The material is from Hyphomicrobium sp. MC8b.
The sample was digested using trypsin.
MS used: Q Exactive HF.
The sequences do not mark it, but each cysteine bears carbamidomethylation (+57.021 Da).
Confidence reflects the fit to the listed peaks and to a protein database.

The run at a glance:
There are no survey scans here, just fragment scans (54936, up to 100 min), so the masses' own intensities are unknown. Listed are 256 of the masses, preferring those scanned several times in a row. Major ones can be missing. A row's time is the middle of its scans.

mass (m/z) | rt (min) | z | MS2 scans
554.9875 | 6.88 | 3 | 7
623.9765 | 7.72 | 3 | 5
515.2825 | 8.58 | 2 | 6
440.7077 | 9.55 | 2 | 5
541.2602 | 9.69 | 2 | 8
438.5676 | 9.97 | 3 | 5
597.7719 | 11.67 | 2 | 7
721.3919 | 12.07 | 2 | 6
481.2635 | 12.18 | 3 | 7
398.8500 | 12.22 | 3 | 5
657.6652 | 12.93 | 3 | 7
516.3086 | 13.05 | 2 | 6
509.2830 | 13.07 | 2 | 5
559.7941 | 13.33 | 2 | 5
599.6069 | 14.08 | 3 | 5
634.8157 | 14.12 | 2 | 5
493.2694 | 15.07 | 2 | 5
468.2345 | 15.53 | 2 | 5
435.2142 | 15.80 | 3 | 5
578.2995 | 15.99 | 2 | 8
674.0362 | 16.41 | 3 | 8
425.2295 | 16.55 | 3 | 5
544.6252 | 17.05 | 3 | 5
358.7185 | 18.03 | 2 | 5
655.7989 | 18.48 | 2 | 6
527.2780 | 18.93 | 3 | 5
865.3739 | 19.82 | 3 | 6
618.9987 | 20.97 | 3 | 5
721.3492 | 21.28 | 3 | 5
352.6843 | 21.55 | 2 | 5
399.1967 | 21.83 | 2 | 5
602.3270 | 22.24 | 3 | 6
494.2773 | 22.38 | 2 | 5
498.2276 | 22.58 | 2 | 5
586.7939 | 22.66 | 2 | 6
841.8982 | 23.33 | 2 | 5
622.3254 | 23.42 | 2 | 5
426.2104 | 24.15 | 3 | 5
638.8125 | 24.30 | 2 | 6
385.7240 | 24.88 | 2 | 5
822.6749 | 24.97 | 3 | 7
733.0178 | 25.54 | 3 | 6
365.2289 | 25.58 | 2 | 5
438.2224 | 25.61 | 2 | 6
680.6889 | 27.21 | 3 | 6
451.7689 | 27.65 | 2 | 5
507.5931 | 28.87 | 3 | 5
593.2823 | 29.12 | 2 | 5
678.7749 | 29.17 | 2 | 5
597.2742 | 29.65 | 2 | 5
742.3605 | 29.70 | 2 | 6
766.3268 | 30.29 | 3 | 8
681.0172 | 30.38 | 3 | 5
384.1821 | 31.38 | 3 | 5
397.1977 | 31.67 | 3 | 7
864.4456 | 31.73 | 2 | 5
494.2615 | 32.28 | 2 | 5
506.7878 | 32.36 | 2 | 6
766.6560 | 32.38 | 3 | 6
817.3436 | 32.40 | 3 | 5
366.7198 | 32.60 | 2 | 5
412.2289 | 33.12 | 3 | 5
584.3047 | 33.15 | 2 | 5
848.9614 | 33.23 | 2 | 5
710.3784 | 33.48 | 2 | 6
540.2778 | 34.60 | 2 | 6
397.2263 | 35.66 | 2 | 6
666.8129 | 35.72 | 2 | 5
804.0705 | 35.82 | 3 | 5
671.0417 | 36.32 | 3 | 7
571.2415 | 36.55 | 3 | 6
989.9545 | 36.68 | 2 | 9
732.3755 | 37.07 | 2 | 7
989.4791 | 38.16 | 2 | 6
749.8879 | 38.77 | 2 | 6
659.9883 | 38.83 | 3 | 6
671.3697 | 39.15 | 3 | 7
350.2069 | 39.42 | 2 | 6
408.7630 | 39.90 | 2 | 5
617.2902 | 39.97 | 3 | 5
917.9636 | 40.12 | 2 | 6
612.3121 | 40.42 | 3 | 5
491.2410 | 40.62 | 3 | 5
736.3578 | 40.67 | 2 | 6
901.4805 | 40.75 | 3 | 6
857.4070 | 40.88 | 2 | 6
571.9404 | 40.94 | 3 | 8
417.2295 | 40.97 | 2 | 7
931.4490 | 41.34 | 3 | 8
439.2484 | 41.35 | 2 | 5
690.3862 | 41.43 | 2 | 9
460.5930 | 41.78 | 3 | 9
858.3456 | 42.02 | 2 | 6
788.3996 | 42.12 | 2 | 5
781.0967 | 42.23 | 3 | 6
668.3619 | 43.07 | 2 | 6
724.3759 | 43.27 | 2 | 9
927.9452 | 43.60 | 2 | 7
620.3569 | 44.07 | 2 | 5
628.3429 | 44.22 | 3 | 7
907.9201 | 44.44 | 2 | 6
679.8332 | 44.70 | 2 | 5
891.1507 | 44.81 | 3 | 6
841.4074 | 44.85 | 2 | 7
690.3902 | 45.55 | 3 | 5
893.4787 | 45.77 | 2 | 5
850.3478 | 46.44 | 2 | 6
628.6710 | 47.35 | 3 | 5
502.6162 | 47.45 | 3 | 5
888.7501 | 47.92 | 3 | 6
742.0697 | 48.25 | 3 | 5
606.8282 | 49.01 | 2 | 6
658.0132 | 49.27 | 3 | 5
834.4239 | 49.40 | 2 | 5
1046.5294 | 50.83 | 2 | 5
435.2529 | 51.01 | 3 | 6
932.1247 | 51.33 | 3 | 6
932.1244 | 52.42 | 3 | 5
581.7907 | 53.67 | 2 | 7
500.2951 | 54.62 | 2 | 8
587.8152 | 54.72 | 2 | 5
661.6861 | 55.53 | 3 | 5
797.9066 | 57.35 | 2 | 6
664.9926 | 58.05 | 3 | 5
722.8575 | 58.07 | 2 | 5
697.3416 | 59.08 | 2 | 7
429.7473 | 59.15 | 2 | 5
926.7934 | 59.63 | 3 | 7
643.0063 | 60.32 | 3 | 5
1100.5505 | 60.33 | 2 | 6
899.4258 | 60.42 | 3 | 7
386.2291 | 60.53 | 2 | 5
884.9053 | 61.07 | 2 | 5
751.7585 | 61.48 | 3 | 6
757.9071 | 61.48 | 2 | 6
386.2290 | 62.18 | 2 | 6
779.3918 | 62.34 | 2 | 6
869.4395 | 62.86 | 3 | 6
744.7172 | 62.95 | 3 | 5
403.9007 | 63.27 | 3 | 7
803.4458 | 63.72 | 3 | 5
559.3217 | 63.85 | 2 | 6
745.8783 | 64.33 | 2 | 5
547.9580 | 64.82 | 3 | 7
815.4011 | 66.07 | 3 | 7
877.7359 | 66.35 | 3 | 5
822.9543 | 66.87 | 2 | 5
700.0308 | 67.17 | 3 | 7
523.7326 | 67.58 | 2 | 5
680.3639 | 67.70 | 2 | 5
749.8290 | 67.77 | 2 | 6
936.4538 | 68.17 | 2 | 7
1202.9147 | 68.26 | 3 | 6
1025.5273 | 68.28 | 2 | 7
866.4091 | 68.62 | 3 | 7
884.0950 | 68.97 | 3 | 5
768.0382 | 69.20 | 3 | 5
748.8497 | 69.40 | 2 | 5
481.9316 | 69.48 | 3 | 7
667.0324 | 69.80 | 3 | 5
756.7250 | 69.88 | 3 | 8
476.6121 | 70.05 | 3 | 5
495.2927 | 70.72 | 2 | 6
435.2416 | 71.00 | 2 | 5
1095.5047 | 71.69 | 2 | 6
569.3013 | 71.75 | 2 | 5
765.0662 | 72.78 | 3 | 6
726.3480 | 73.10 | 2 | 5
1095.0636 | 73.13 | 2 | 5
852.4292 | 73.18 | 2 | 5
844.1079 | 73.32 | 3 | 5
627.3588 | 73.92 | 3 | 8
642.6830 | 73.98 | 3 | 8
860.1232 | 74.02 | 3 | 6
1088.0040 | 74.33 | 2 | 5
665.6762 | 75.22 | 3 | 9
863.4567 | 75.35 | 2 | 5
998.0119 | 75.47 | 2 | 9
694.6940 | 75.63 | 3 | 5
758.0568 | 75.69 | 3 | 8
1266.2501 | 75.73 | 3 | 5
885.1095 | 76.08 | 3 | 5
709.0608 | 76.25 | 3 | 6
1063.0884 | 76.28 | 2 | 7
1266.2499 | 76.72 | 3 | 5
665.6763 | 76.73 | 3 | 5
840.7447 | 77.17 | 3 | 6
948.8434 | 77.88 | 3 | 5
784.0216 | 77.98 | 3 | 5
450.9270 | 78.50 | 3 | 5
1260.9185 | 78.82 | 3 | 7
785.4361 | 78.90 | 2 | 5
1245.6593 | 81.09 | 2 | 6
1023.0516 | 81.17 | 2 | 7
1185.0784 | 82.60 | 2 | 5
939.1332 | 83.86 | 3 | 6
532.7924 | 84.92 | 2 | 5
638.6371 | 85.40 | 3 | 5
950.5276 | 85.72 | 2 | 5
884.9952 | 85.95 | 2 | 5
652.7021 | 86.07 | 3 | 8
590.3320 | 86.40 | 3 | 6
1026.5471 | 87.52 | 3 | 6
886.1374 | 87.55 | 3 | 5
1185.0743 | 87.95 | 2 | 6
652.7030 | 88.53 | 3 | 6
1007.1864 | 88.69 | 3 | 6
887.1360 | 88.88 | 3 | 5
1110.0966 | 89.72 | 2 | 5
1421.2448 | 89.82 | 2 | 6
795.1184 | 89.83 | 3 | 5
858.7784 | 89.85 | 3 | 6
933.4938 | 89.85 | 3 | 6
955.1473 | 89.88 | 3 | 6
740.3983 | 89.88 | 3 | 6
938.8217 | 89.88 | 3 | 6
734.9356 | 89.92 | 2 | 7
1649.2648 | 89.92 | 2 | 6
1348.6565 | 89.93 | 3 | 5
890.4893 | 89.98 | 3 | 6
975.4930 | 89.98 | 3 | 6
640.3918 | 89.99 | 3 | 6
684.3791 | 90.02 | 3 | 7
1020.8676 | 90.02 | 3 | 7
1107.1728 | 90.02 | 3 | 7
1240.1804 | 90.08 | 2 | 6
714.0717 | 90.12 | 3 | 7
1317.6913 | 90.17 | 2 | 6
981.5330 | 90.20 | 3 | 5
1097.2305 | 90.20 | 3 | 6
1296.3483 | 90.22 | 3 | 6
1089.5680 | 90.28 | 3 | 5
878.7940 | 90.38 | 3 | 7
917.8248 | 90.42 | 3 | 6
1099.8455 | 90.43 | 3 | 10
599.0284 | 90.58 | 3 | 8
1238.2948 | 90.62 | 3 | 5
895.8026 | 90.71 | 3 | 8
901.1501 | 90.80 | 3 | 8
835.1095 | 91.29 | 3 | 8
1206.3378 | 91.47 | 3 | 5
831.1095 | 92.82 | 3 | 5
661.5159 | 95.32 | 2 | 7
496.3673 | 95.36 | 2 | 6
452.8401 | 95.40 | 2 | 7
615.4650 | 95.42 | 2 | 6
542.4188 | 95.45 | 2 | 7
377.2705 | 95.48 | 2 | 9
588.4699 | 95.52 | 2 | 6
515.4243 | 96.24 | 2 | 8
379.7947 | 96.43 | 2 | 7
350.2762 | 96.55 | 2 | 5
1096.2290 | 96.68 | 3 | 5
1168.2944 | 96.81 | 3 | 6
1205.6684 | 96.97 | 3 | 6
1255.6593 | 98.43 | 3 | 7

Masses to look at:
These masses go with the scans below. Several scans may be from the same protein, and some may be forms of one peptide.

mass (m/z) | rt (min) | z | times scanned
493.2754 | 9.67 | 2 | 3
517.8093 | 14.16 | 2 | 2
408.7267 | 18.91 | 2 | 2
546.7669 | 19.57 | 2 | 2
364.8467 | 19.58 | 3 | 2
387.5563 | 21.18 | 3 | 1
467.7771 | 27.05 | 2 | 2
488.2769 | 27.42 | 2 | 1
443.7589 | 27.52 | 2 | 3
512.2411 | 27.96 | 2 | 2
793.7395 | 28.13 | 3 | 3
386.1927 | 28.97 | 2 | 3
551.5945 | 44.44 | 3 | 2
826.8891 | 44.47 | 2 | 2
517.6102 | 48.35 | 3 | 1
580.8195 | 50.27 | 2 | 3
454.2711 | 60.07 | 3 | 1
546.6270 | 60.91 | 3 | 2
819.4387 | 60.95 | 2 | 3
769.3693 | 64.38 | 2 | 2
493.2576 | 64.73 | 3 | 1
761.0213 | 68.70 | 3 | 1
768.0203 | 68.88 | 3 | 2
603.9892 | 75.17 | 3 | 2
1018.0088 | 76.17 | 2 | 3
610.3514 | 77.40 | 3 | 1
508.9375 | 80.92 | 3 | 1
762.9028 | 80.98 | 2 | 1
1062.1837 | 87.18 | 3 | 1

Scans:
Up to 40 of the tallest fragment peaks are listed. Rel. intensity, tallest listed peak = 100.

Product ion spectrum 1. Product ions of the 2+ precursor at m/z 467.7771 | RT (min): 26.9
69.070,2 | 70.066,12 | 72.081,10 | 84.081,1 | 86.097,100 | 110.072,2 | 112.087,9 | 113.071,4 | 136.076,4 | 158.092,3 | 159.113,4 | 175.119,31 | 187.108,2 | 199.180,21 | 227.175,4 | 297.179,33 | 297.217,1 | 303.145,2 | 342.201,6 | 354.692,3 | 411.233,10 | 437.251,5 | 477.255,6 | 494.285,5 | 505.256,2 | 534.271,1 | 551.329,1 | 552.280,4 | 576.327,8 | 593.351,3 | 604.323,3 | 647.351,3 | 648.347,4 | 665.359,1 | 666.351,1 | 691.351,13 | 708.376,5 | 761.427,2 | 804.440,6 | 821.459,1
Best hit: ILDVYRR
Posterior probability: 0.99
From: Outer membrane protein assembly factor BamA (bamA, N0B5K9, Hyphomicrobium denitrificans)
Annotated peaks:
175.119	y1
494.285	y3
593.351	y4
297.179	y4^2
708.376	y5
354.692	y5^2
821.459	y6
411.233	y6^2
227.175	b2
342.201	b3
158.092	y1-NH3
477.255	y3-NH3
576.327	y4-NH3
691.351	y5-NH3
804.440	y6-NH3
199.180	a2
72.081	imm(V)
86.097	imm(L/I)
112.087	imm(R-NH3)
136.076	imm(Y)

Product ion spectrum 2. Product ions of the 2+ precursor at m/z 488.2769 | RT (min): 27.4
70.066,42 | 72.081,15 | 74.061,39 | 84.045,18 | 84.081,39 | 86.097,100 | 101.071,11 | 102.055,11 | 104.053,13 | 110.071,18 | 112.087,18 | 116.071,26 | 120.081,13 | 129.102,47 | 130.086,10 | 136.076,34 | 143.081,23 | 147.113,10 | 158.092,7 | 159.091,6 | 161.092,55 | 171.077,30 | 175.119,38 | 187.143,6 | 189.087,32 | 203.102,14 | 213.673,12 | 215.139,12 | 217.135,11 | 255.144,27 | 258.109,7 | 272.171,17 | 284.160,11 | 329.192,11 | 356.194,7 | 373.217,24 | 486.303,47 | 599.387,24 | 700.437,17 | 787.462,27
Best hit: TSSTLITPR
Posterior probability: 0.99
From: Phosphate-specific transport system accessory protein PhoU (SAMN04488557_0427, A0A1I7MV95, Hyphomicrobium facile)
Annotated peaks:
175.119	y1
272.171	y2
373.217	y3
486.303	y4
599.387	y5
700.437	y6
787.462	y7
189.087	b2
158.092	y1-NH3
255.144	y2-NH3
356.194	y3-NH3
171.077	b2-H2O
258.109	b3-H2O
74.061	a1
161.092	a2
187.143	int TL-CO
215.139	int TL
70.066	imm(P)
86.097	imm(L/I)
112.087	imm(R-NH3)

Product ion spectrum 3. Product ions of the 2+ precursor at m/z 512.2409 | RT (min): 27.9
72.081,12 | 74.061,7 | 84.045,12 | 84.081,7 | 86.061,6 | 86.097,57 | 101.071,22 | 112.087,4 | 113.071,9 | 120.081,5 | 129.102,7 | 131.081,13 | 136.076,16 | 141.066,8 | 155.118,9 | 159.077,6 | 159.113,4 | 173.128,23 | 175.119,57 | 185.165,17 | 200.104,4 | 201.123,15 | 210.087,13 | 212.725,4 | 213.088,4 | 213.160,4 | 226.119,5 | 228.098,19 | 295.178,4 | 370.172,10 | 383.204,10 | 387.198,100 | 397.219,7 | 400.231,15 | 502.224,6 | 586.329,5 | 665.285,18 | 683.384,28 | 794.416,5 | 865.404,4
Best hit: GTSIYDPDR
Posterior probability: 0.99
From: Outer membrane protein assembly factor BamA (bamA, N0B5K9, Hyphomicrobium denitrificans)
Annotated peaks:
175.119	y1
387.198	y3
502.224	y4
665.285	y5
865.404	y7
159.077	b2
370.172	y3-NH3
141.066	b2-H2O
228.098	b3-H2O
131.081	a2
173.128	int SI-CO
201.123	int SI
213.088	int DP
74.061	imm(T)
86.097	imm(L/I)
112.087	imm(R-NH3)
136.076	imm(Y)

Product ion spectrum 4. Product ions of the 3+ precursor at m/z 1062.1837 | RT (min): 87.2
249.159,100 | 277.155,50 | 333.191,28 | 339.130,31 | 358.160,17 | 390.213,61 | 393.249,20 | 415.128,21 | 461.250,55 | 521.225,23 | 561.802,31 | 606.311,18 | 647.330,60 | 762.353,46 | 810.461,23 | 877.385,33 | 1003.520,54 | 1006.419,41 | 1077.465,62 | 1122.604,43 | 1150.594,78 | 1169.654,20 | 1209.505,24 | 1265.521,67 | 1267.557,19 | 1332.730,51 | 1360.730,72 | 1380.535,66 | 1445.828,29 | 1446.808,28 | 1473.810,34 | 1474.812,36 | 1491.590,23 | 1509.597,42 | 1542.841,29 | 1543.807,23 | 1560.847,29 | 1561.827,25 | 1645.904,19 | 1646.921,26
Best hit: not identified

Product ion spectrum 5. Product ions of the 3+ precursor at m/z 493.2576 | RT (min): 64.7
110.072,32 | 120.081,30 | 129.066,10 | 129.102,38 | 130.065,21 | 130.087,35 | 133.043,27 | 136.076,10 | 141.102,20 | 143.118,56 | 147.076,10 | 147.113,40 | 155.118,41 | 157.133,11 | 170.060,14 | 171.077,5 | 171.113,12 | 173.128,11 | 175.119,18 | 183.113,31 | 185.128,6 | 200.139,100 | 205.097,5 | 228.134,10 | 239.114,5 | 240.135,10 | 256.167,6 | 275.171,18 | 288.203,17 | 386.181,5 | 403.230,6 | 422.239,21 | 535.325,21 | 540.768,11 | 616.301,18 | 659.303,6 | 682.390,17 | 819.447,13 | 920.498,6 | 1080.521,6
Best hit: NIGLCTHFLFGAK
Posterior probability: 0.65
Could also be: NIGICTHFLFGAK, probability 0.35
From: Phosphate-specific transport system accessory protein PhoU (SAMN04488557_0427, A0A1I7MV95, Hyphomicrobium facile)
Annotated peaks, assuming the first:
147.113	y1
275.171	y3
422.239	y4
535.325	y5
682.390	y6
819.447	y7
920.498	y8
1080.521	y9
540.768	y9^2
228.134	b2
129.102	y1-H2O
130.087	y1-NH3
200.139	a2
129.066	int GA
143.118	int IG-CO
171.113	int IG
205.097	int FG
239.114	int TH
386.181	int THF
110.072	imm(H)
120.081	imm(F)
133.043	imm(C(cam))

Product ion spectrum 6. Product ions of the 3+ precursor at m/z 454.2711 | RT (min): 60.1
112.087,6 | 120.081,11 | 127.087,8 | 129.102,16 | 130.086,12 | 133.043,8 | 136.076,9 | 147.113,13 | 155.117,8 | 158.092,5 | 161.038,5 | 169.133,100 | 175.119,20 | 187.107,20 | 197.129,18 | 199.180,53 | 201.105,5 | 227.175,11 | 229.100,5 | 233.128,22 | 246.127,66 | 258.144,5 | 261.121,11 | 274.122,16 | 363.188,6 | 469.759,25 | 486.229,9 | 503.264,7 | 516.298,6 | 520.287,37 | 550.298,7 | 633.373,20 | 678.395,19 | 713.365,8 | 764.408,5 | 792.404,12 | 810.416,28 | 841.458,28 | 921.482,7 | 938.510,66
Best hit: LLPVPYVRFEK
Posterior probability: 0.99
From: AsmA-like C-terminal region (SAMN04488557_0246, A0A1I7MU39, Hyphomicrobium facile)
Annotated peaks:
147.113	y1
678.395	y5
841.458	y6
938.510	y7
469.759	y7^2
227.175	b2
129.102	y1-H2O
130.086	y1-NH3
258.144	y2-H2O
921.482	y7-NH3
199.180	a2
792.404	int PYVRFE
112.087	imm(R-NH3)
120.081	imm(F)
136.076	imm(Y)

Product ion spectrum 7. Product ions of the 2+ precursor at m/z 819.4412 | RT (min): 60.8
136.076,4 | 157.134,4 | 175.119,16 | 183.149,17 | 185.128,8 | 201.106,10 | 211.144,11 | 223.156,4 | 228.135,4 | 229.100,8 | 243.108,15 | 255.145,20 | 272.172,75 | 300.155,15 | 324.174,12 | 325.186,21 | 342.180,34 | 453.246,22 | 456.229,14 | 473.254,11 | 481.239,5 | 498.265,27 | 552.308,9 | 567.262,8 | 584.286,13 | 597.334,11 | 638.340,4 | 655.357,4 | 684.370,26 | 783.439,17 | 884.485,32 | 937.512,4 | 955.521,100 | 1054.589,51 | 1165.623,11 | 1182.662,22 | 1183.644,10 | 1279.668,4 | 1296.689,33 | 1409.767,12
Best hit: MPLNQVATVSVPEPR
Posterior probability: 0.99
From: Ribosome-recycling factor (frr, N0BAC3, Hyphomicrobium denitrificans)
Annotated peaks:
175.119	y1
272.172	y2
498.265	y4
597.334	y5
684.370	y6
783.439	y7
884.485	y8
955.521	y9
1054.589	y10
1182.662	y11
1296.689	y12
1409.767	y13
229.100	b2
342.180	b3
456.229	b4
584.286	b5
255.145	y2-NH3
481.239	y4-NH3
937.512	y9-H2O
1165.623	y11-NH3
1279.668	y12-NH3
324.174	b3-H2O
567.262	b5-NH3
201.106	a2
183.149	int PL-CO
211.144	int PL
228.135	int LN
243.108	int NQ
325.186	int PLN
453.246	int PLNQ

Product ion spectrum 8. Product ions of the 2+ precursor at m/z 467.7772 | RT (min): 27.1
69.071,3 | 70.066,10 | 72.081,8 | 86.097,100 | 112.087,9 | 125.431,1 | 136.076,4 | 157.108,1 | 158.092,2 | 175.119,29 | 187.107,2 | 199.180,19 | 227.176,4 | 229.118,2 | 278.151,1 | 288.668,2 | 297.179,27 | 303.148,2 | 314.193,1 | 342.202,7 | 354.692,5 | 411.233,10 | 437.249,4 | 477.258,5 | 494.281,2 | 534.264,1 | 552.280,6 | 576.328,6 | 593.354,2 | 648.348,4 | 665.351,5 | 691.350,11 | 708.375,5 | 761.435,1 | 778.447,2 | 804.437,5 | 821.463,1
The same precursor as scan 1 and at about the same time. Recurring here: that scan's y1, y3, y4, y4^2, y5, y5^2, y6 and y6^2.
Best hit: ILDVYRR
Posterior probability: 0.98
From: Outer membrane protein assembly factor BamA (bamA, N0B5K9, Hyphomicrobium denitrificans)
Annotated peaks:
175.119	y1
494.281	y3
593.354	y4
297.179	y4^2
708.375	y5
354.692	y5^2
821.463	y6
411.233	y6^2
227.176	b2
342.202	b3
157.108	y1-H2O
158.092	y1-NH3
314.193	y2-NH3
477.258	y3-NH3
576.328	y4-NH3
288.668	y4-NH3^2
691.350	y5-NH3
804.437	y6-NH3
199.180	a2
229.118	int LD
534.264	int DVYR
72.081	imm(V)
86.097	imm(L/I)
112.087	imm(R-NH3)
136.076	imm(Y)

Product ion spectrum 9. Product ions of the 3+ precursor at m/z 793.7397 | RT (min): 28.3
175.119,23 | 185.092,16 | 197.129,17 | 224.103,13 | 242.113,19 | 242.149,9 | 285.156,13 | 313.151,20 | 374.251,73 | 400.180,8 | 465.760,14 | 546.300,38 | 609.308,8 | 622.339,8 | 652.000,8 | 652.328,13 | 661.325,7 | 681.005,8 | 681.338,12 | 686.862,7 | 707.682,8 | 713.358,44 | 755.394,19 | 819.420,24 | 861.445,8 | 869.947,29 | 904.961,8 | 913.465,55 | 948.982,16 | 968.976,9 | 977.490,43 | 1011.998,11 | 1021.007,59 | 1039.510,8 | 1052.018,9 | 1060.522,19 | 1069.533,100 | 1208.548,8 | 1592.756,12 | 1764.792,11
Best hit: AAVPSGASTGAHEAIELRDGDKAR
Posterior probability: 0.99
From: Enolase (eno, N0BB93, Hyphomicrobium denitrificans)
Annotated peaks:
175.119	y1
374.251	y3
546.300	y5
661.325	y6
465.760	y8^2
622.339	y11^2
686.862	y12^2
755.394	y13^2
819.420	y15^2
869.947	y16^2
913.465	y17^2
948.982	y18^2
977.490	y19^2
1021.007	y20^2
1069.533	y21^2
713.358	y21^3
242.149	b3
968.976	y19-NH3^2
1011.998	y20-H2O^2
1060.522	y21-H2O^2
185.092	int PS
197.129	int VP
224.103	int PSG-H2O
242.113	int PSG
313.151	int PSGA
400.180	int PSGAS

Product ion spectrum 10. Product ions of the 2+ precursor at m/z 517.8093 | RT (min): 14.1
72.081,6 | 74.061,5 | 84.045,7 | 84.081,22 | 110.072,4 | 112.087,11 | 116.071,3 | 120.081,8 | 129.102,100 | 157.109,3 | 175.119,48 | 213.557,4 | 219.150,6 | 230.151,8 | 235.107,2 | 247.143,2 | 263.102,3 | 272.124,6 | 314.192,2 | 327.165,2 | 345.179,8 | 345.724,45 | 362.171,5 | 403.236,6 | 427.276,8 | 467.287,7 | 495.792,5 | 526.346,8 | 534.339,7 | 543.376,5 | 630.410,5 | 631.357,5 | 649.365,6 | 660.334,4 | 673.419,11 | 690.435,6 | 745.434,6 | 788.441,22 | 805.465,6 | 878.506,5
Best hit: TKDFVIRR
Posterior probability: 0.99
From: Outer membrane protein assembly factor BamA (bamA, N0B5K9, Hyphomicrobium denitrificans)
Annotated peaks:
175.119	y1
543.376	y4
690.435	y5
345.724	y5^2
805.465	y6
403.236	y6^2
467.287	y7^2
230.151	b2
345.179	b3
157.109	y1-H2O
314.192	y2-NH3
427.276	y3-NH3
526.346	y4-NH3
673.419	y5-NH3
788.441	y6-NH3
327.165	b3-H2O
74.061	a1
219.150	int FV-CO
235.107	int DF-CO
247.143	int FV
263.102	int DF
362.171	int DFV
72.081	imm(V)
84.081	imm(K-NH3)
112.087	imm(R-NH3)
120.081	imm(F)

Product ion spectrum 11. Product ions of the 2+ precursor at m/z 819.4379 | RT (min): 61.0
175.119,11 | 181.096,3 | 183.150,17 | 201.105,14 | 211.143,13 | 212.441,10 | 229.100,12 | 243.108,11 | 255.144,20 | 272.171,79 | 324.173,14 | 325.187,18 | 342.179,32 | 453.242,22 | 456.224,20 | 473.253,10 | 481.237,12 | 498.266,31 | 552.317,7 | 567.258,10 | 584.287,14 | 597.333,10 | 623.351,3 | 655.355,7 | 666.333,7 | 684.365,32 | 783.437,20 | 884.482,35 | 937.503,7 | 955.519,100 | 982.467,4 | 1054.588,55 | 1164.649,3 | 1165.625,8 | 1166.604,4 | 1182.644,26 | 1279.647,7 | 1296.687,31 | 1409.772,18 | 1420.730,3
Same precursor as scan 7 and at about the same time. The peaks in common include scan 7's y6, y7, y8, y9, y10, y11, y12 and y13.
Best hit: MPLNQVATVSVPEPR
Posterior probability: 0.99
From: Ribosome-recycling factor (frr, N0BAC3, Hyphomicrobium denitrificans)
Annotated peaks:
175.119	y1
272.171	y2
498.266	y4
597.333	y5
684.365	y6
783.437	y7
884.482	y8
955.519	y9
1054.588	y10
1182.644	y11
1296.687	y12
1409.772	y13
229.100	b2
456.224	b4
584.287	b5
255.144	y2-NH3
481.237	y4-NH3
937.503	y9-H2O
1165.625	y11-NH3
324.173	b3-H2O
567.258	b5-NH3
666.333	b6-NH3
201.105	a2
183.150	int PL-CO
211.143	int PL
243.108	int NQ
325.187	int PLN
342.179	int NQV
453.242	int PLNQ
552.317	int PLNQV
623.351	int PLNQVA

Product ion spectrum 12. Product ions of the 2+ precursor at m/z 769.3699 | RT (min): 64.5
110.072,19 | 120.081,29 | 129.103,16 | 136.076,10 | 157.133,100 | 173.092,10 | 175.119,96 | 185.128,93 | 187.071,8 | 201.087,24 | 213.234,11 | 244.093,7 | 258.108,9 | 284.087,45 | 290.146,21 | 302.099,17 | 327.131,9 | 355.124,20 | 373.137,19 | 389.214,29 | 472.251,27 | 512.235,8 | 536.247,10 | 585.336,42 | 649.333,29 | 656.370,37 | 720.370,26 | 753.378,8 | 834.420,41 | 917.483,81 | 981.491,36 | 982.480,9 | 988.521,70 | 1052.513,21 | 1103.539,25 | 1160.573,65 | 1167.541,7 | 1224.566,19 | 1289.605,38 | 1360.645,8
Best hit: LAEGDAFNSLMVDR
Posterior probability: 0.99
From: Outer membrane protein assembly factor BamA (bamA, N0B5K9, Hyphomicrobium denitrificans)
Annotated peaks:
175.119	y1
290.146	y2
389.214	y3
720.370	y6
834.420	y7
981.491	y8
1052.513	y9
1167.541	y10
1224.566	y11
185.128	b2
157.133	a2
173.092	int AE-CO
187.071	int EG
201.087	int AE
244.093	int GDA
258.108	int AEG
284.087	int EGD-H2O
302.099	int EGD
373.137	int AEGD
120.081	imm(F)

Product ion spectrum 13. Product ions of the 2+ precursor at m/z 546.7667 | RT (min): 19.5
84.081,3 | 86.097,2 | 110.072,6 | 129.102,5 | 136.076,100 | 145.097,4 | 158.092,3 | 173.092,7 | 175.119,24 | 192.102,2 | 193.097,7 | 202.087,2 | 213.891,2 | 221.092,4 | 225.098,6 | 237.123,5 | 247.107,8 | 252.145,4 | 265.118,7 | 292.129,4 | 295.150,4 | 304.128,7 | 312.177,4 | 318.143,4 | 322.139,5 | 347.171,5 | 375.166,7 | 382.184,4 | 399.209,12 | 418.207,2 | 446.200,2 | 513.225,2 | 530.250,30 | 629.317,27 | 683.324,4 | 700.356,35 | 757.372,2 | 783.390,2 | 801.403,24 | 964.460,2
Best hit: AGYTAVMSHR
Posterior probability: 0.99
From: Enolase (eno, N0BB93, Hyphomicrobium denitrificans)
Annotated peaks:
175.119	y1
312.177	y2
399.209	y3
530.250	y4
629.317	y5
700.356	y6
801.403	y7
964.460	y8
292.129	b3
158.092	y1-NH3
295.150	y2-NH3
382.184	y3-NH3
513.225	y4-NH3
683.324	y6-NH3
783.390	y7-H2O
375.166	b4-H2O
446.200	b5-H2O
145.097	int TA-CO
173.092	int TA
193.097	int GY-CO
221.092	int GY
225.098	int SH
237.123	int YT-CO
247.107	int YT-H2O
265.118	int YT
304.128	int GYT-H2O
322.139	int GYT
110.072	imm(H)
136.076	imm(Y)

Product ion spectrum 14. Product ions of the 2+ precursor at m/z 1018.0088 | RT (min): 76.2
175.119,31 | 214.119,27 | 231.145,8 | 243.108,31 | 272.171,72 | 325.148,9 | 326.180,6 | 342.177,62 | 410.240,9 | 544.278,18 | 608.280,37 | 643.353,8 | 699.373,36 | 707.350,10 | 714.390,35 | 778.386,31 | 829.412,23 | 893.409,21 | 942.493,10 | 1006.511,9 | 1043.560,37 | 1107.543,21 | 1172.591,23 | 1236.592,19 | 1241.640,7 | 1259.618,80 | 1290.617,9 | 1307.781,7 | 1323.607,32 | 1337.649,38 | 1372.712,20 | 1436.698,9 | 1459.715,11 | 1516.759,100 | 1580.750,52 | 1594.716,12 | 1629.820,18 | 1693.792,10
Best hit: VNQIGSLSETLDAVSM[Oxidation]AQR
Posterior probability: 0.99
From: Enolase (eno, N0BB93, Hyphomicrobium denitrificans)
Annotated peaks:
175.119	y1
608.280	y5
707.350	y6
778.386	y7
893.409	y8
1006.511	y9
1107.543	y10
1236.592	y11
1323.607	y12
1436.698	y13
1580.750	y15
214.119	b2
342.177	b3
643.353	y6-CH4SO
714.390	y7-CH4SO
829.412	y8-CH4SO
942.493	y9-CH4SO
1172.591	y11-CH4SO
1259.618	y12-CH4SO
1372.712	y13-CH4SO
1516.759	y15-CH4SO
325.148	b3-NH3

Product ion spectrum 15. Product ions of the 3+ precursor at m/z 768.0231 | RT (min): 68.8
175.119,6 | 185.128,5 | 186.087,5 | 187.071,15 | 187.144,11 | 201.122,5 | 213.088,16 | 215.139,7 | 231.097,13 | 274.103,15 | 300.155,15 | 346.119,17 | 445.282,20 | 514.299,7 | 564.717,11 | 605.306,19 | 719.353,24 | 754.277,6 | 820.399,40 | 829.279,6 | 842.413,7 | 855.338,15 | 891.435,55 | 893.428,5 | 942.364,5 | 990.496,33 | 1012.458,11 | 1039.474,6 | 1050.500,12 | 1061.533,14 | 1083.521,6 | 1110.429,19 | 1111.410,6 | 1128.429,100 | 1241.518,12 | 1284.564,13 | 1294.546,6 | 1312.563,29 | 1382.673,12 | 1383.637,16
Best hit: SGETEDSTIADLAVATNCGQIK + a sodium ion in place of a proton (+21.982 Da) (site open)
Posterior probability: 0.90
From: Enolase (eno, N0BB93, Hyphomicrobium denitrificans)
Annotated peaks:
445.282	y4
605.306	y5
719.353	y6
820.399	y7
891.435	y8
990.496	y9
1061.533	y10
1382.673	y13
842.413	y16^2
274.103	b3
1128.429	b11
1241.518	b12
1312.563	b13
1110.429	b11-H2O
1294.546	b13-H2O
1284.564	a13
185.128	int IA
186.087	int GQ
187.071	int GE
187.144	int TI-CO
213.088	int ET-H2O
215.139	int TI
231.097	int ET
346.119	int CGQ

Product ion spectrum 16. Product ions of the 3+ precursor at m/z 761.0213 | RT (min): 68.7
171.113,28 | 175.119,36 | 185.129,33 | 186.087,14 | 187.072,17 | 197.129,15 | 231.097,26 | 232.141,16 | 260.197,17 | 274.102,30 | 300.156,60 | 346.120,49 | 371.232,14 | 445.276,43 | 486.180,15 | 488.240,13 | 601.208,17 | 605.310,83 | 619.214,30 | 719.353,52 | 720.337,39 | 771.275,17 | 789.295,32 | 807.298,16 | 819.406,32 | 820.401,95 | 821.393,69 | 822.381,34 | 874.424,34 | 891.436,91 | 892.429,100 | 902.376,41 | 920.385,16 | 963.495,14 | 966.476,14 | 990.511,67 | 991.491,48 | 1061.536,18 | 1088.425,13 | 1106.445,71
Best hit: SGETEDSTIADLAVATNCGQIK with an M+1 precursor
Posterior probability: 0.40
Could also be: SGETEDSTIADLAVATN[Deamidated]CGQIK, probability 0.20
From: Enolase (eno, N0BB93, Hyphomicrobium denitrificans), if the peptide is right
Annotated peaks, assuming the first:
260.197	y2
445.276	y4
605.310	y5
719.353	y6
820.401	y7
891.436	y8
990.511	y9
1061.536	y10
274.102	b3
619.214	b6
807.298	b8
920.385	b9
1106.445	b11
371.232	y3-NH3
874.424	y8-NH3
486.180	b5-H2O
601.208	b6-H2O
789.295	b8-H2O
902.376	b9-H2O
1088.425	b11-H2O
171.113	int AV
185.129	int IA
186.087	int GQ
187.072	int GE
231.097	int ET
300.156	int IAD
346.120	int CGQ

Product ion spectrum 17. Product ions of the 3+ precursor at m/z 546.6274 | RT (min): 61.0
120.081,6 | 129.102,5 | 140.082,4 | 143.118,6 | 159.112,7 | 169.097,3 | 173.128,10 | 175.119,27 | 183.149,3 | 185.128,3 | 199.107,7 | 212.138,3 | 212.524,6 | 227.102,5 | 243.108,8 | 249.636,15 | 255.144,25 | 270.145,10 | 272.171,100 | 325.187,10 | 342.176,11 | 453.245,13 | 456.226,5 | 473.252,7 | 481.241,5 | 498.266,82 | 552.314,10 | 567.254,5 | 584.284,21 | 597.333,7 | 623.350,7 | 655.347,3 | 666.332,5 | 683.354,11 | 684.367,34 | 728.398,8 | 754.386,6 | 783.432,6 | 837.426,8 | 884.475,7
The same neutral mass as scan 11, at another charge and at about the same time. The peaks in common include that scan's b5, y1, y2, y4, y5, y6, y7 and y8.
Best hit: MPLNQVATVSVPEPR
Posterior probability: 0.99
From: Ribosome-recycling factor (frr, N0BAC3, Hyphomicrobium denitrificans)
Annotated peaks:
175.119	y1
272.171	y2
498.266	y4
249.636	y4^2
597.333	y5
684.367	y6
783.432	y7
884.475	y8
456.226	b4
584.284	b5
683.354	b6
754.386	b7
255.144	y2-NH3
481.241	y4-NH3
567.254	b5-NH3
666.332	b6-NH3
837.426	b8-H2O
199.107	int PE-CO
227.102	int PE
243.108	int NQ
325.187	int PLN
342.176	int NQV
453.245	int PLNQ
552.314	int PLNQV
623.350	int PLNQVA

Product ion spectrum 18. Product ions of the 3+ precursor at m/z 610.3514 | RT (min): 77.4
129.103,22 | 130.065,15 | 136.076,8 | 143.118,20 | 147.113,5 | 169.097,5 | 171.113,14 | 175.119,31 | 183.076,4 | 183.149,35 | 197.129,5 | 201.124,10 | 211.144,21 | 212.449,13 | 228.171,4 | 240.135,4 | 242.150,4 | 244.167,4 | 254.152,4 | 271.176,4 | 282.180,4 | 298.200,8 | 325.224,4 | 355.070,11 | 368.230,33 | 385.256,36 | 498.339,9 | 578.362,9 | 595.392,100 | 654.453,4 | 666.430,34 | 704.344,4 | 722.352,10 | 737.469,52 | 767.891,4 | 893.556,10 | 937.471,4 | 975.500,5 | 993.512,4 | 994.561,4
Best hit: MDKFTVLTGVAAPLPIR
Posterior probability: 0.99
From: 3-isopropylmalate dehydratase small subunit (leuD, N0BHR7, Hyphomicrobium denitrificans)
Annotated peaks:
175.119	y1
385.256	y3
498.339	y4
595.392	y5
298.200	y5^2
666.430	y6
737.469	y7
893.556	y9
722.352	b6
993.512	b9
271.176	y2-NH3
368.230	y3-NH3
578.362	y5-NH3
704.344	b6-H2O
975.500	b9-H2O
143.118	int VA-CO
169.097	int AP
171.113	int VA
183.149	int PL-CO
201.124	int TV
211.144	int PL
240.135	int AAP
242.150	int VAA
282.180	int APL

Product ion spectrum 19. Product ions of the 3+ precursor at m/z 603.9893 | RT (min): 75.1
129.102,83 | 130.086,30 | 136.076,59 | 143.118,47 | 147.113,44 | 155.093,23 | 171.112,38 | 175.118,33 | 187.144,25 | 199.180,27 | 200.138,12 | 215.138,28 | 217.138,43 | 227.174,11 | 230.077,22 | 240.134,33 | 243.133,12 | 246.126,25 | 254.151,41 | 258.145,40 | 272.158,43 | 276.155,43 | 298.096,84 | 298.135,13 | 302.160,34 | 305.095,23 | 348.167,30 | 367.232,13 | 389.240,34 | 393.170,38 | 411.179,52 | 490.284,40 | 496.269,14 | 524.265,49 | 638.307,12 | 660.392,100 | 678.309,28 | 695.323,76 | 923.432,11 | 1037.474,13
Best hit: HCLLNGLDNIGLTLEK
Posterior probability: 0.99
From: 3-isopropylmalate dehydratase small subunit (leuD, N0BHR7, Hyphomicrobium denitrificans)
Annotated peaks:
147.113	y1
276.155	y2
389.240	y3
490.284	y4
660.392	y6
298.096	b2
411.179	b3
524.265	b4
638.307	b5
695.323	b6
348.167	b6^2
923.432	b8
1037.474	b9
129.102	y1-H2O
130.086	y1-NH3
258.145	y2-H2O
393.170	b3-H2O
678.309	b6-NH3
496.269	a4
143.118	int GL-CO
171.112	int GL
187.144	int LT-CO
199.180	int LL-CO
215.138	int LT
227.174	int LL
230.077	int DN
243.133	int LE
254.151	int GLT-H2O
272.158	int GLT

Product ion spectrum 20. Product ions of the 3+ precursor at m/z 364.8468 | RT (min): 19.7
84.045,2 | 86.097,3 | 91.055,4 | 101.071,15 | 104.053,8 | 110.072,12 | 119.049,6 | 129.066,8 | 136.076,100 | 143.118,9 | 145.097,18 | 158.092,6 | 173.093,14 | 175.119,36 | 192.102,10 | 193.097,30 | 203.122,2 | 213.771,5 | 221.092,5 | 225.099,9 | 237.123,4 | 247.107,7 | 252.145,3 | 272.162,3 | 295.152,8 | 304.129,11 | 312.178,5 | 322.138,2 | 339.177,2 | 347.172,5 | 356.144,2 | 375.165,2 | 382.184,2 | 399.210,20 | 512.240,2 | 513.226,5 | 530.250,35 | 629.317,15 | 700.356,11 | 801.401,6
Same neutral mass as scan 13, in a different charge state and at about the same time. Recurring here: scan 13's y1, y2, y3, y4, y5, y6 and y7.
Best hit: AGYTAVMSHR
Posterior probability: 0.99
From: Enolase (eno, N0BB93, Hyphomicrobium denitrificans)
Annotated peaks:
175.119	y1
312.178	y2
399.210	y3
530.250	y4
629.317	y5
700.356	y6
801.401	y7
129.066	b2
158.092	y1-NH3
295.152	y2-NH3
382.184	y3-NH3
512.240	y4-H2O
513.226	y4-NH3
375.165	b4-H2O
101.071	a2
145.097	int TA-CO
173.093	int TA
193.097	int GY-CO
221.092	int GY
225.099	int SH
272.162	int TAV
304.129	int GYT-H2O
322.138	int GYT
104.053	imm(M)
110.072	imm(H)
136.076	imm(Y)

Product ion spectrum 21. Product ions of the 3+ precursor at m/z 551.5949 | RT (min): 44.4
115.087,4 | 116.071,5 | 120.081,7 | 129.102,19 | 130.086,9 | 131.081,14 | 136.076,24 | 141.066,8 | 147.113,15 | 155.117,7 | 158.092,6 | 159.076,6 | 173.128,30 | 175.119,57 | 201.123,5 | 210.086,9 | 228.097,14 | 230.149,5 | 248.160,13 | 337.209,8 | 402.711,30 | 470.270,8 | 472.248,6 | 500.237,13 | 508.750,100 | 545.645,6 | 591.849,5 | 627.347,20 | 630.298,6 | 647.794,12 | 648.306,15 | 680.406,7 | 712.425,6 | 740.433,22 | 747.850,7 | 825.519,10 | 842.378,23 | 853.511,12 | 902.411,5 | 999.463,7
Best hit: GTSIYDPDRMNLDR
Posterior probability: 0.90
From: Outer membrane protein assembly factor BamA (bamA, N0B5K9, Hyphomicrobium denitrificans)
Annotated peaks:
175.119	y1
648.306	y5
402.711	y6^2
508.750	y8^2
647.794	y10^2
747.850	y12^2
159.076	b2
158.092	y1-NH3
630.298	y5-H2O
902.411	y7-NH3
999.463	y8-NH3
141.066	b2-H2O
228.097	b3-H2O
131.081	a2
173.128	int SI-CO
201.123	int SI
136.076	imm(Y)

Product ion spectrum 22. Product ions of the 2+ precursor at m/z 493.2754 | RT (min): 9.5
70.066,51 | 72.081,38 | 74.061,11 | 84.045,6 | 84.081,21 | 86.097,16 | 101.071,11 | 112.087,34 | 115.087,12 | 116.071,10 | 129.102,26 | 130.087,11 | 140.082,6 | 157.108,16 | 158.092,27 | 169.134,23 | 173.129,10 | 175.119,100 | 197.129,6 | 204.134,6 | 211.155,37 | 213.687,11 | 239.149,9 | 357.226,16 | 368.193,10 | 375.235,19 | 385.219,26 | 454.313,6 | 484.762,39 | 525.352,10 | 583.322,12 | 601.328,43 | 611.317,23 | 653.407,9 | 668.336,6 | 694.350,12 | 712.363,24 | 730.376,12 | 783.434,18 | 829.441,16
Best hit: RVEPETVR
Posterior probability: 0.99
From: Outer membrane protein assembly factor BamA (bamA, N0B5K9, Hyphomicrobium denitrificans)
Annotated peaks:
175.119	y1
375.235	y3
601.328	y5
730.376	y6
829.441	y7
385.219	b3
611.317	b5
712.363	b6
157.108	y1-H2O
158.092	y1-NH3
583.322	y5-H2O
239.149	b2-NH3
368.193	b3-NH3
694.350	b6-H2O
357.226	a3
484.762	precursor-NH3^2
70.066	imm(P)
72.081	imm(V)
74.061	imm(T)
84.045	imm(E-H2O)
112.087	imm(R-NH3)

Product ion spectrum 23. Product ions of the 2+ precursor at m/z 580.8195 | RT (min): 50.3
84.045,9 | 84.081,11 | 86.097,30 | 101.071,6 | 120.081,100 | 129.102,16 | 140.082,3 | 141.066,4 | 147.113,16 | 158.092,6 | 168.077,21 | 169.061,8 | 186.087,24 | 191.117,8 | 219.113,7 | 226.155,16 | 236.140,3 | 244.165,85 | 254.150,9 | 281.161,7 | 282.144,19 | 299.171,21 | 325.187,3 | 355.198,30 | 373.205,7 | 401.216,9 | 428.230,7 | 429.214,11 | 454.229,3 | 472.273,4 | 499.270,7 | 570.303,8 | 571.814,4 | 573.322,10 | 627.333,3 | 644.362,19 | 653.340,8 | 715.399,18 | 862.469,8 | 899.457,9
Best hit: no peptide assigned

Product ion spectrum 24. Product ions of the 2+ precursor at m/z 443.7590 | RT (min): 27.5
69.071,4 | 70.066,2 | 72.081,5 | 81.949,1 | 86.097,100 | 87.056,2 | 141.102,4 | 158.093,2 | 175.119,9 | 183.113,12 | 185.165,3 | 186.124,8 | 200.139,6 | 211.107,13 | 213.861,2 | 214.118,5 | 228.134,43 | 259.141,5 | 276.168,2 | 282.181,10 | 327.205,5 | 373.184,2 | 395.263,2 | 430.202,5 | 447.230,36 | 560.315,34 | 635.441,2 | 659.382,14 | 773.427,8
Best hit: INVIGNTR
Posterior probability: 0.99
From: Outer membrane protein assembly factor BamA (bamA, N0B5K9, Hyphomicrobium denitrificans)
Annotated peaks:
175.119	y1
276.168	y2
447.230	y4
560.315	y5
659.382	y6
773.427	y7
228.134	b2
327.205	b3
158.093	y1-NH3
259.141	y2-NH3
373.184	y3-NH3
430.202	y4-NH3
211.107	b2-NH3
200.139	a2
186.124	int NV-CO
214.118	int NV
72.081	imm(V)
86.097	imm(L/I)
87.056	imm(N)

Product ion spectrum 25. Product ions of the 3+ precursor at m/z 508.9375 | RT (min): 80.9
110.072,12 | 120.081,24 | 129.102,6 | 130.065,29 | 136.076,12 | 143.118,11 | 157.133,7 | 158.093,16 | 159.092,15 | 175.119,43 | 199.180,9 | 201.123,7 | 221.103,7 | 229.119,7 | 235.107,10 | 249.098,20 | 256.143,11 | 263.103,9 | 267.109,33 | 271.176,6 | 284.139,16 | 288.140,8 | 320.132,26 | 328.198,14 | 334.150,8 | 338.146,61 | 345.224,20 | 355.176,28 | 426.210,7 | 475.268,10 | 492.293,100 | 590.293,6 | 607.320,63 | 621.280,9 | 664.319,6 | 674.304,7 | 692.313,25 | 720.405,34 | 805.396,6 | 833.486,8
Best hit: EHAPWALLDFGIR
Posterior probability: 0.99
From: 3-isopropylmalate dehydratase small subunit (leuD, N0BHR7, Hyphomicrobium denitrificans)
Annotated peaks:
175.119	y1
345.224	y3
492.293	y4
607.320	y5
720.405	y6
833.486	y7
267.109	b2
338.146	b3
621.280	b5
692.313	b6
805.396	b7
158.093	y1-NH3
271.176	y2-NH3
328.198	y3-NH3
475.268	y4-NH3
590.293	y5-NH3
249.098	b2-H2O
320.132	b3-H2O
674.304	b6-H2O
664.319	a6
201.123	int LD-CO
229.119	int LD
235.107	int DF-CO
256.143	int PW-CO
263.103	int DF
284.139	int PW
355.176	int APW
426.210	int APWA
110.072	imm(H)
120.081	imm(F)
159.092	imm(W)

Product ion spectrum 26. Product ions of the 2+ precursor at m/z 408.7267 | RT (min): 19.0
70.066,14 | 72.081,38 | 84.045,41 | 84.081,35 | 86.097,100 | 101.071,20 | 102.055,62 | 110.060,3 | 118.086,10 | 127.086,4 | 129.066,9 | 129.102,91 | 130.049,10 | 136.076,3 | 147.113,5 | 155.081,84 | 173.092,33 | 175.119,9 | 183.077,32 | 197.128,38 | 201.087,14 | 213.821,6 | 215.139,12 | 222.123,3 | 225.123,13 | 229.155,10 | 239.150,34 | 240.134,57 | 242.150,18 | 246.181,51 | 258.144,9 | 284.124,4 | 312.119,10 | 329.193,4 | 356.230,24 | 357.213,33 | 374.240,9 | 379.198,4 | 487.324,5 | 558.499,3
Best hit: EAEIQKV
Posterior probability: 0.90
From: Ribosome-recycling factor (frr, N0BAC3, Hyphomicrobium denitrificans)
Annotated peaks:
118.086	y1
246.181	y2
374.240	y3
487.324	y4
201.087	b2
229.155	y2-NH3
356.230	y3-H2O
357.213	y3-NH3
183.077	b2-H2O
312.119	b3-H2O
102.055	a1
173.092	a2
242.150	int IQ
72.081	imm(V)
84.045	imm(E-H2O)
84.081	imm(K-NH3)
86.097	imm(L/I)
101.071	imm(Q)

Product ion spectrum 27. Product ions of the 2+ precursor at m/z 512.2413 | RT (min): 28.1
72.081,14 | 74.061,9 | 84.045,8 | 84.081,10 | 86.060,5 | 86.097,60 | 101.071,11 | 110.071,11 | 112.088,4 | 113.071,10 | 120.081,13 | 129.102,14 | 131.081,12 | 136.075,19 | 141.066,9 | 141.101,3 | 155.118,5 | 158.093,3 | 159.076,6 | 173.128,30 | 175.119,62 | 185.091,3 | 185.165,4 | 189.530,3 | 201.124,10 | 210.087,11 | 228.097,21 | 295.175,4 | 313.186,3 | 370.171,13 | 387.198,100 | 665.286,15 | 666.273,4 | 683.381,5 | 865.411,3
The same precursor as scan 3 and at about the same time. Shared peaks include scan 3's b2, y1, y3, y5 and y7.
Best hit: GTSIYDPDR
Posterior probability: 0.90
From: Outer membrane protein assembly factor BamA (bamA, N0B5K9, Hyphomicrobium denitrificans)
Annotated peaks:
175.119	y1
387.198	y3
665.286	y5
865.411	y7
159.076	b2
158.093	y1-NH3
370.171	y3-NH3
141.066	b2-H2O
228.097	b3-H2O
131.081	a2
173.128	int SI-CO
201.124	int SI
74.061	imm(T)
86.097	imm(L/I)
112.088	imm(R-NH3)
136.075	imm(Y)

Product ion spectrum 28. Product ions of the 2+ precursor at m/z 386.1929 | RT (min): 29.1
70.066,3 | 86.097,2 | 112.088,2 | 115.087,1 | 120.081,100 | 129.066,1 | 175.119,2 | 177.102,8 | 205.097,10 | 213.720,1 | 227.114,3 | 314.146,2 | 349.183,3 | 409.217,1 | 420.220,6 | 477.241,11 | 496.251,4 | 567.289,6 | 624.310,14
Best hit: FGASSRF
Posterior probability: 0.99
From: Outer membrane protein assembly factor BamA (bamA, N0B5K9, Hyphomicrobium denitrificans)
Annotated peaks:
409.217	y3
496.251	y4
567.289	y5
624.310	y6
205.097	b2
177.102	a2
129.066	int GA
112.088	imm(R-NH3)
120.081	imm(F)

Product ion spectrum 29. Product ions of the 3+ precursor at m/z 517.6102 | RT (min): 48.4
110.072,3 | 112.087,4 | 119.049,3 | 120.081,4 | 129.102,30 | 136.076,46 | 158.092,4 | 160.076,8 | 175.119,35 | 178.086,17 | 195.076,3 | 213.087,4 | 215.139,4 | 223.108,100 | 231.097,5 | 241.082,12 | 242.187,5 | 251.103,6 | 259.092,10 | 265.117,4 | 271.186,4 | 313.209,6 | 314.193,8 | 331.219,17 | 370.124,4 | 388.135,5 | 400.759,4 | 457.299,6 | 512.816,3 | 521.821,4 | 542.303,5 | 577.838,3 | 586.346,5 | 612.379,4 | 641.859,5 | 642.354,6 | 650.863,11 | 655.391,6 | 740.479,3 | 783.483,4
Best hit: SYEEELKLLDRR
Posterior probability: 0.99
From: a variant or close relative of Phosphate-specific transport system accessory protein PhoU (SAMN04488557_0427, A0A1I7MV95, Hyphomicrobium facile)
Annotated peaks:
175.119	y1
331.219	y2
400.759	y6^2
457.299	y7^2
521.821	y8^2
586.346	y9^2
650.863	y10^2
251.103	b2
158.092	y1-NH3
313.209	y2-H2O
314.193	y2-NH3
542.303	y4-NH3
655.391	y5-NH3
783.483	y6-NH3
512.816	y8-H2O^2
641.859	y10-H2O^2
642.354	y10-NH3^2
223.108	a2
231.097	int EE-CO
241.082	int EE-H2O
242.187	int LK
259.092	int EE
370.124	int EEE-H2O
388.135	int EEE
112.087	imm(R-NH3)
136.076	imm(Y)

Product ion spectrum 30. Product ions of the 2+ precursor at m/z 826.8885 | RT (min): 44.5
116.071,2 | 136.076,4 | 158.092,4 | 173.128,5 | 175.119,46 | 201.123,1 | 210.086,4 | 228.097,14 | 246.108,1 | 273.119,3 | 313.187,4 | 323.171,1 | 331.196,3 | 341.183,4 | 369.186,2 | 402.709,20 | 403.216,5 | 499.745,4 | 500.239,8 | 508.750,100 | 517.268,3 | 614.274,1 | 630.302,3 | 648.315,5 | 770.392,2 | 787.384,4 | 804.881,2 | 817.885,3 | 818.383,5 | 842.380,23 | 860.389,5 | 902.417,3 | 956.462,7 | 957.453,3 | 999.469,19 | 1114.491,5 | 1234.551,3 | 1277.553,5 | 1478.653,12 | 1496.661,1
Same neutral mass as scan 21, at another charge and at about the same time. The peaks in common include scan 21's y1, y5 and y8^2.
Best hit: GTSIYDPDRMNLDR
Posterior probability: 0.90
From: Outer membrane protein assembly factor BamA (bamA, N0B5K9, Hyphomicrobium denitrificans)
Annotated peaks:
175.119	y1
517.268	y4
648.315	y5
508.750	y8^2
246.108	b3
1478.653	b13
158.092	y1-NH3
273.119	y2-NH3
630.302	y5-H2O
787.384	y6-NH3
902.417	y7-NH3
999.469	y8-NH3
499.745	y8-H2O^2
1114.491	y9-NH3
1277.553	y10-NH3
228.097	b3-H2O
341.183	b4-H2O
817.885	precursor-H2O^2
173.128	int SI-CO
201.123	int SI
369.186	int PDR
614.274	int PDRMN
136.076	imm(Y)
818.383	precursor-H2O^2+i

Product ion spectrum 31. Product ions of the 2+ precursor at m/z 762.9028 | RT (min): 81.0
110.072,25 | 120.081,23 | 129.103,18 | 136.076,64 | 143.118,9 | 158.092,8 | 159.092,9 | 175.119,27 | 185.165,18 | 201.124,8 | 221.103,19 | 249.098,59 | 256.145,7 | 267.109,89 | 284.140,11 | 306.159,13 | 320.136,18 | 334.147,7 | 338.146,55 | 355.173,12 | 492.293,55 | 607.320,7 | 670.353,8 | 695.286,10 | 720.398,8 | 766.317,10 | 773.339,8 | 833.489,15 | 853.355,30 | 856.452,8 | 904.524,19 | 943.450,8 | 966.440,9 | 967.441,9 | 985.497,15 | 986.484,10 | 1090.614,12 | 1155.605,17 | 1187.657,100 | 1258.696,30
The same neutral mass as scan 25, at another charge and at about the same time. Shared peaks include scan 25's b2, b3, y1, y4, y5, y6 and y7.
Best hit: EHAPWALLDFGIR
Posterior probability: 0.99
From: 3-isopropylmalate dehydratase small subunit (leuD, N0BHR7, Hyphomicrobium denitrificans)
Annotated peaks:
175.119	y1
492.293	y4
607.320	y5
720.398	y6
833.489	y7
904.524	y8
1090.614	y9
1187.657	y10
1258.696	y11
267.109	b2
338.146	b3
158.092	y1-NH3
249.098	b2-H2O
320.136	b3-H2O
256.145	int PW-CO
284.140	int PW
355.173	int APW
110.072	imm(H)
120.081	imm(F)
159.092	imm(W)

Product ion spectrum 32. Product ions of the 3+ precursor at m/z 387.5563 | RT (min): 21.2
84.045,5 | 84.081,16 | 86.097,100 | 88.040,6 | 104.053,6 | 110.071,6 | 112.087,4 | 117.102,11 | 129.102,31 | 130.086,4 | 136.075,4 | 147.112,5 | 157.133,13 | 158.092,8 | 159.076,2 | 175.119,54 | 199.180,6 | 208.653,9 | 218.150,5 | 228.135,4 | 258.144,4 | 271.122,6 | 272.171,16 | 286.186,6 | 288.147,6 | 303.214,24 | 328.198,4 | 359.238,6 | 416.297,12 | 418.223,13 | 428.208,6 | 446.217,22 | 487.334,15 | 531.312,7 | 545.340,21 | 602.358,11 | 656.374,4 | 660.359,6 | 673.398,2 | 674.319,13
Best hit: MRASIDALKR
Posterior probability: 0.50
Could also be: MRASLDALKR, probability 0.50
From: Ribosome-recycling factor (frr, N0BAC3, Hyphomicrobium denitrificans)
Annotated peaks, assuming the first:
175.119	y1
303.214	y2
416.297	y3
208.653	y3^2
487.334	y4
602.358	y5
288.147	b2
446.217	b4
158.092	y1-NH3
286.186	y2-NH3
271.122	b2-NH3
428.208	b4-H2O
418.223	a4
159.076	int AS
84.081	imm(K-NH3)
86.097	imm(L/I)
88.040	imm(D)
104.053	imm(M)
112.087	imm(R-NH3)

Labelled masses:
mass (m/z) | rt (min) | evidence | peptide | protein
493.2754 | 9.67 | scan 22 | RVEPETVR | bamA
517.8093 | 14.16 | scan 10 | TKDFVIRR | bamA
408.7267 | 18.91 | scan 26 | EAEIQKV | frr
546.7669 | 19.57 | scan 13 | AGYTAVMSHR | eno
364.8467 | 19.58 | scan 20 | AGYTAVMSHR | eno
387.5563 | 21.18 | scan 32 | MRASIDALKR (I or L uncertain) | frr
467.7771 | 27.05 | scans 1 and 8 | ILDVYRR | bamA
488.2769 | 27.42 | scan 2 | TSSTLITPR | Phosphate-specific transport system accessory protein PhoU (A0A1I7MV95)
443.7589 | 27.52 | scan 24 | INVIGNTR | bamA
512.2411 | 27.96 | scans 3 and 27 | GTSIYDPDR | bamA
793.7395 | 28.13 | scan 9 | AAVPSGASTGAHEAIELRDGDKAR | eno
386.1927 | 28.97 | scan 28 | FGASSRF | bamA
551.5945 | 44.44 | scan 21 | GTSIYDPDRMNLDR | bamA
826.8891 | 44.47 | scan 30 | GTSIYDPDRMNLDR | bamA
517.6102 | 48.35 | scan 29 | SYEEELKLLDRR | a variant or close relative of Phosphate-specific transport system accessory protein PhoU (A0A1I7MV95)
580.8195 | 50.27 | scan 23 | no label | -
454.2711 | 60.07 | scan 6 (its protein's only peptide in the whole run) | LLPVPYVRFEK | AsmA-like C-terminal region (A0A1I7MU39) (rests on one peptide)
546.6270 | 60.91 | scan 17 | MPLNQVATVSVPEPR | frr
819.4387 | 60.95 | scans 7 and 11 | MPLNQVATVSVPEPR | frr
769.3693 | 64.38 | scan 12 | LAEGDAFNSLMVDR | bamA
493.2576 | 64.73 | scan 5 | NIGLCTHFLFGAK (I or L uncertain) | Phosphate-specific transport system accessory protein PhoU (A0A1I7MV95)
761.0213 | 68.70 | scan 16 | SGETEDSTIADLAVATNCGQIK with an M+1 precursor (only a guess) | eno, if the peptide is right
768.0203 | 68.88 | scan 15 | SGETEDSTIADLAVATNCGQIK with a sodium ion in place of a proton (+21.982 Da); the site is not settled | eno
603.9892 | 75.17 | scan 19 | HCLLNGLDNIGLTLEK | leuD
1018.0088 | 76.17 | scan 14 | VNQIGSLSETLDAVSM[Oxidation]AQR | eno
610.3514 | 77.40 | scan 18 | MDKFTVLTGVAAPLPIR | leuD
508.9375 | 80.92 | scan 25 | EHAPWALLDFGIR | leuD
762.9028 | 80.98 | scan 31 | EHAPWALLDFGIR | leuD
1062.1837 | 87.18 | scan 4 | no label | -

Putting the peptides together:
- Scans 1, 3, 8, 10, 12, 21, 22, 24, 27, 28 and 30: 8 peptides of Outer membrane protein assembly factor BamA (bamA, N0B5K9, Hyphomicrobium denitrificans). These scans cover residues 52-59, 150-156, 223-236, 366-381, 385-398 and 795-801 of its 801 residues.
- Scans 2, 5 and 29: 3 peptides of Phosphate-specific transport system accessory protein PhoU (SAMN04488557_0427, A0A1I7MV95, Hyphomicrobium facile) or of its close relatives.
- Scans 7, 11, 17, 26 and 32: 3 peptides of Ribosome-recycling factor (frr, N0BAC3, Hyphomicrobium denitrificans). These scans cover residues 13-22, 49-63 and 179-185 of its 185 residues.
- Scans 9, 13, 14, 15 and 20: 4 peptides of Enolase (eno, N0BB93, Hyphomicrobium denitrificans). These scans cover residues 35-58 and 338-388 of its 428 residues. Scan 16 may belong here too.
- Scans 18, 19, 25 and 31: 3 peptides of 3-isopropylmalate dehydratase small subunit (leuD, N0BHR7, Hyphomicrobium denitrificans). These scans cover residues 1-17, 85-97 and 169-184 of its 202 residues.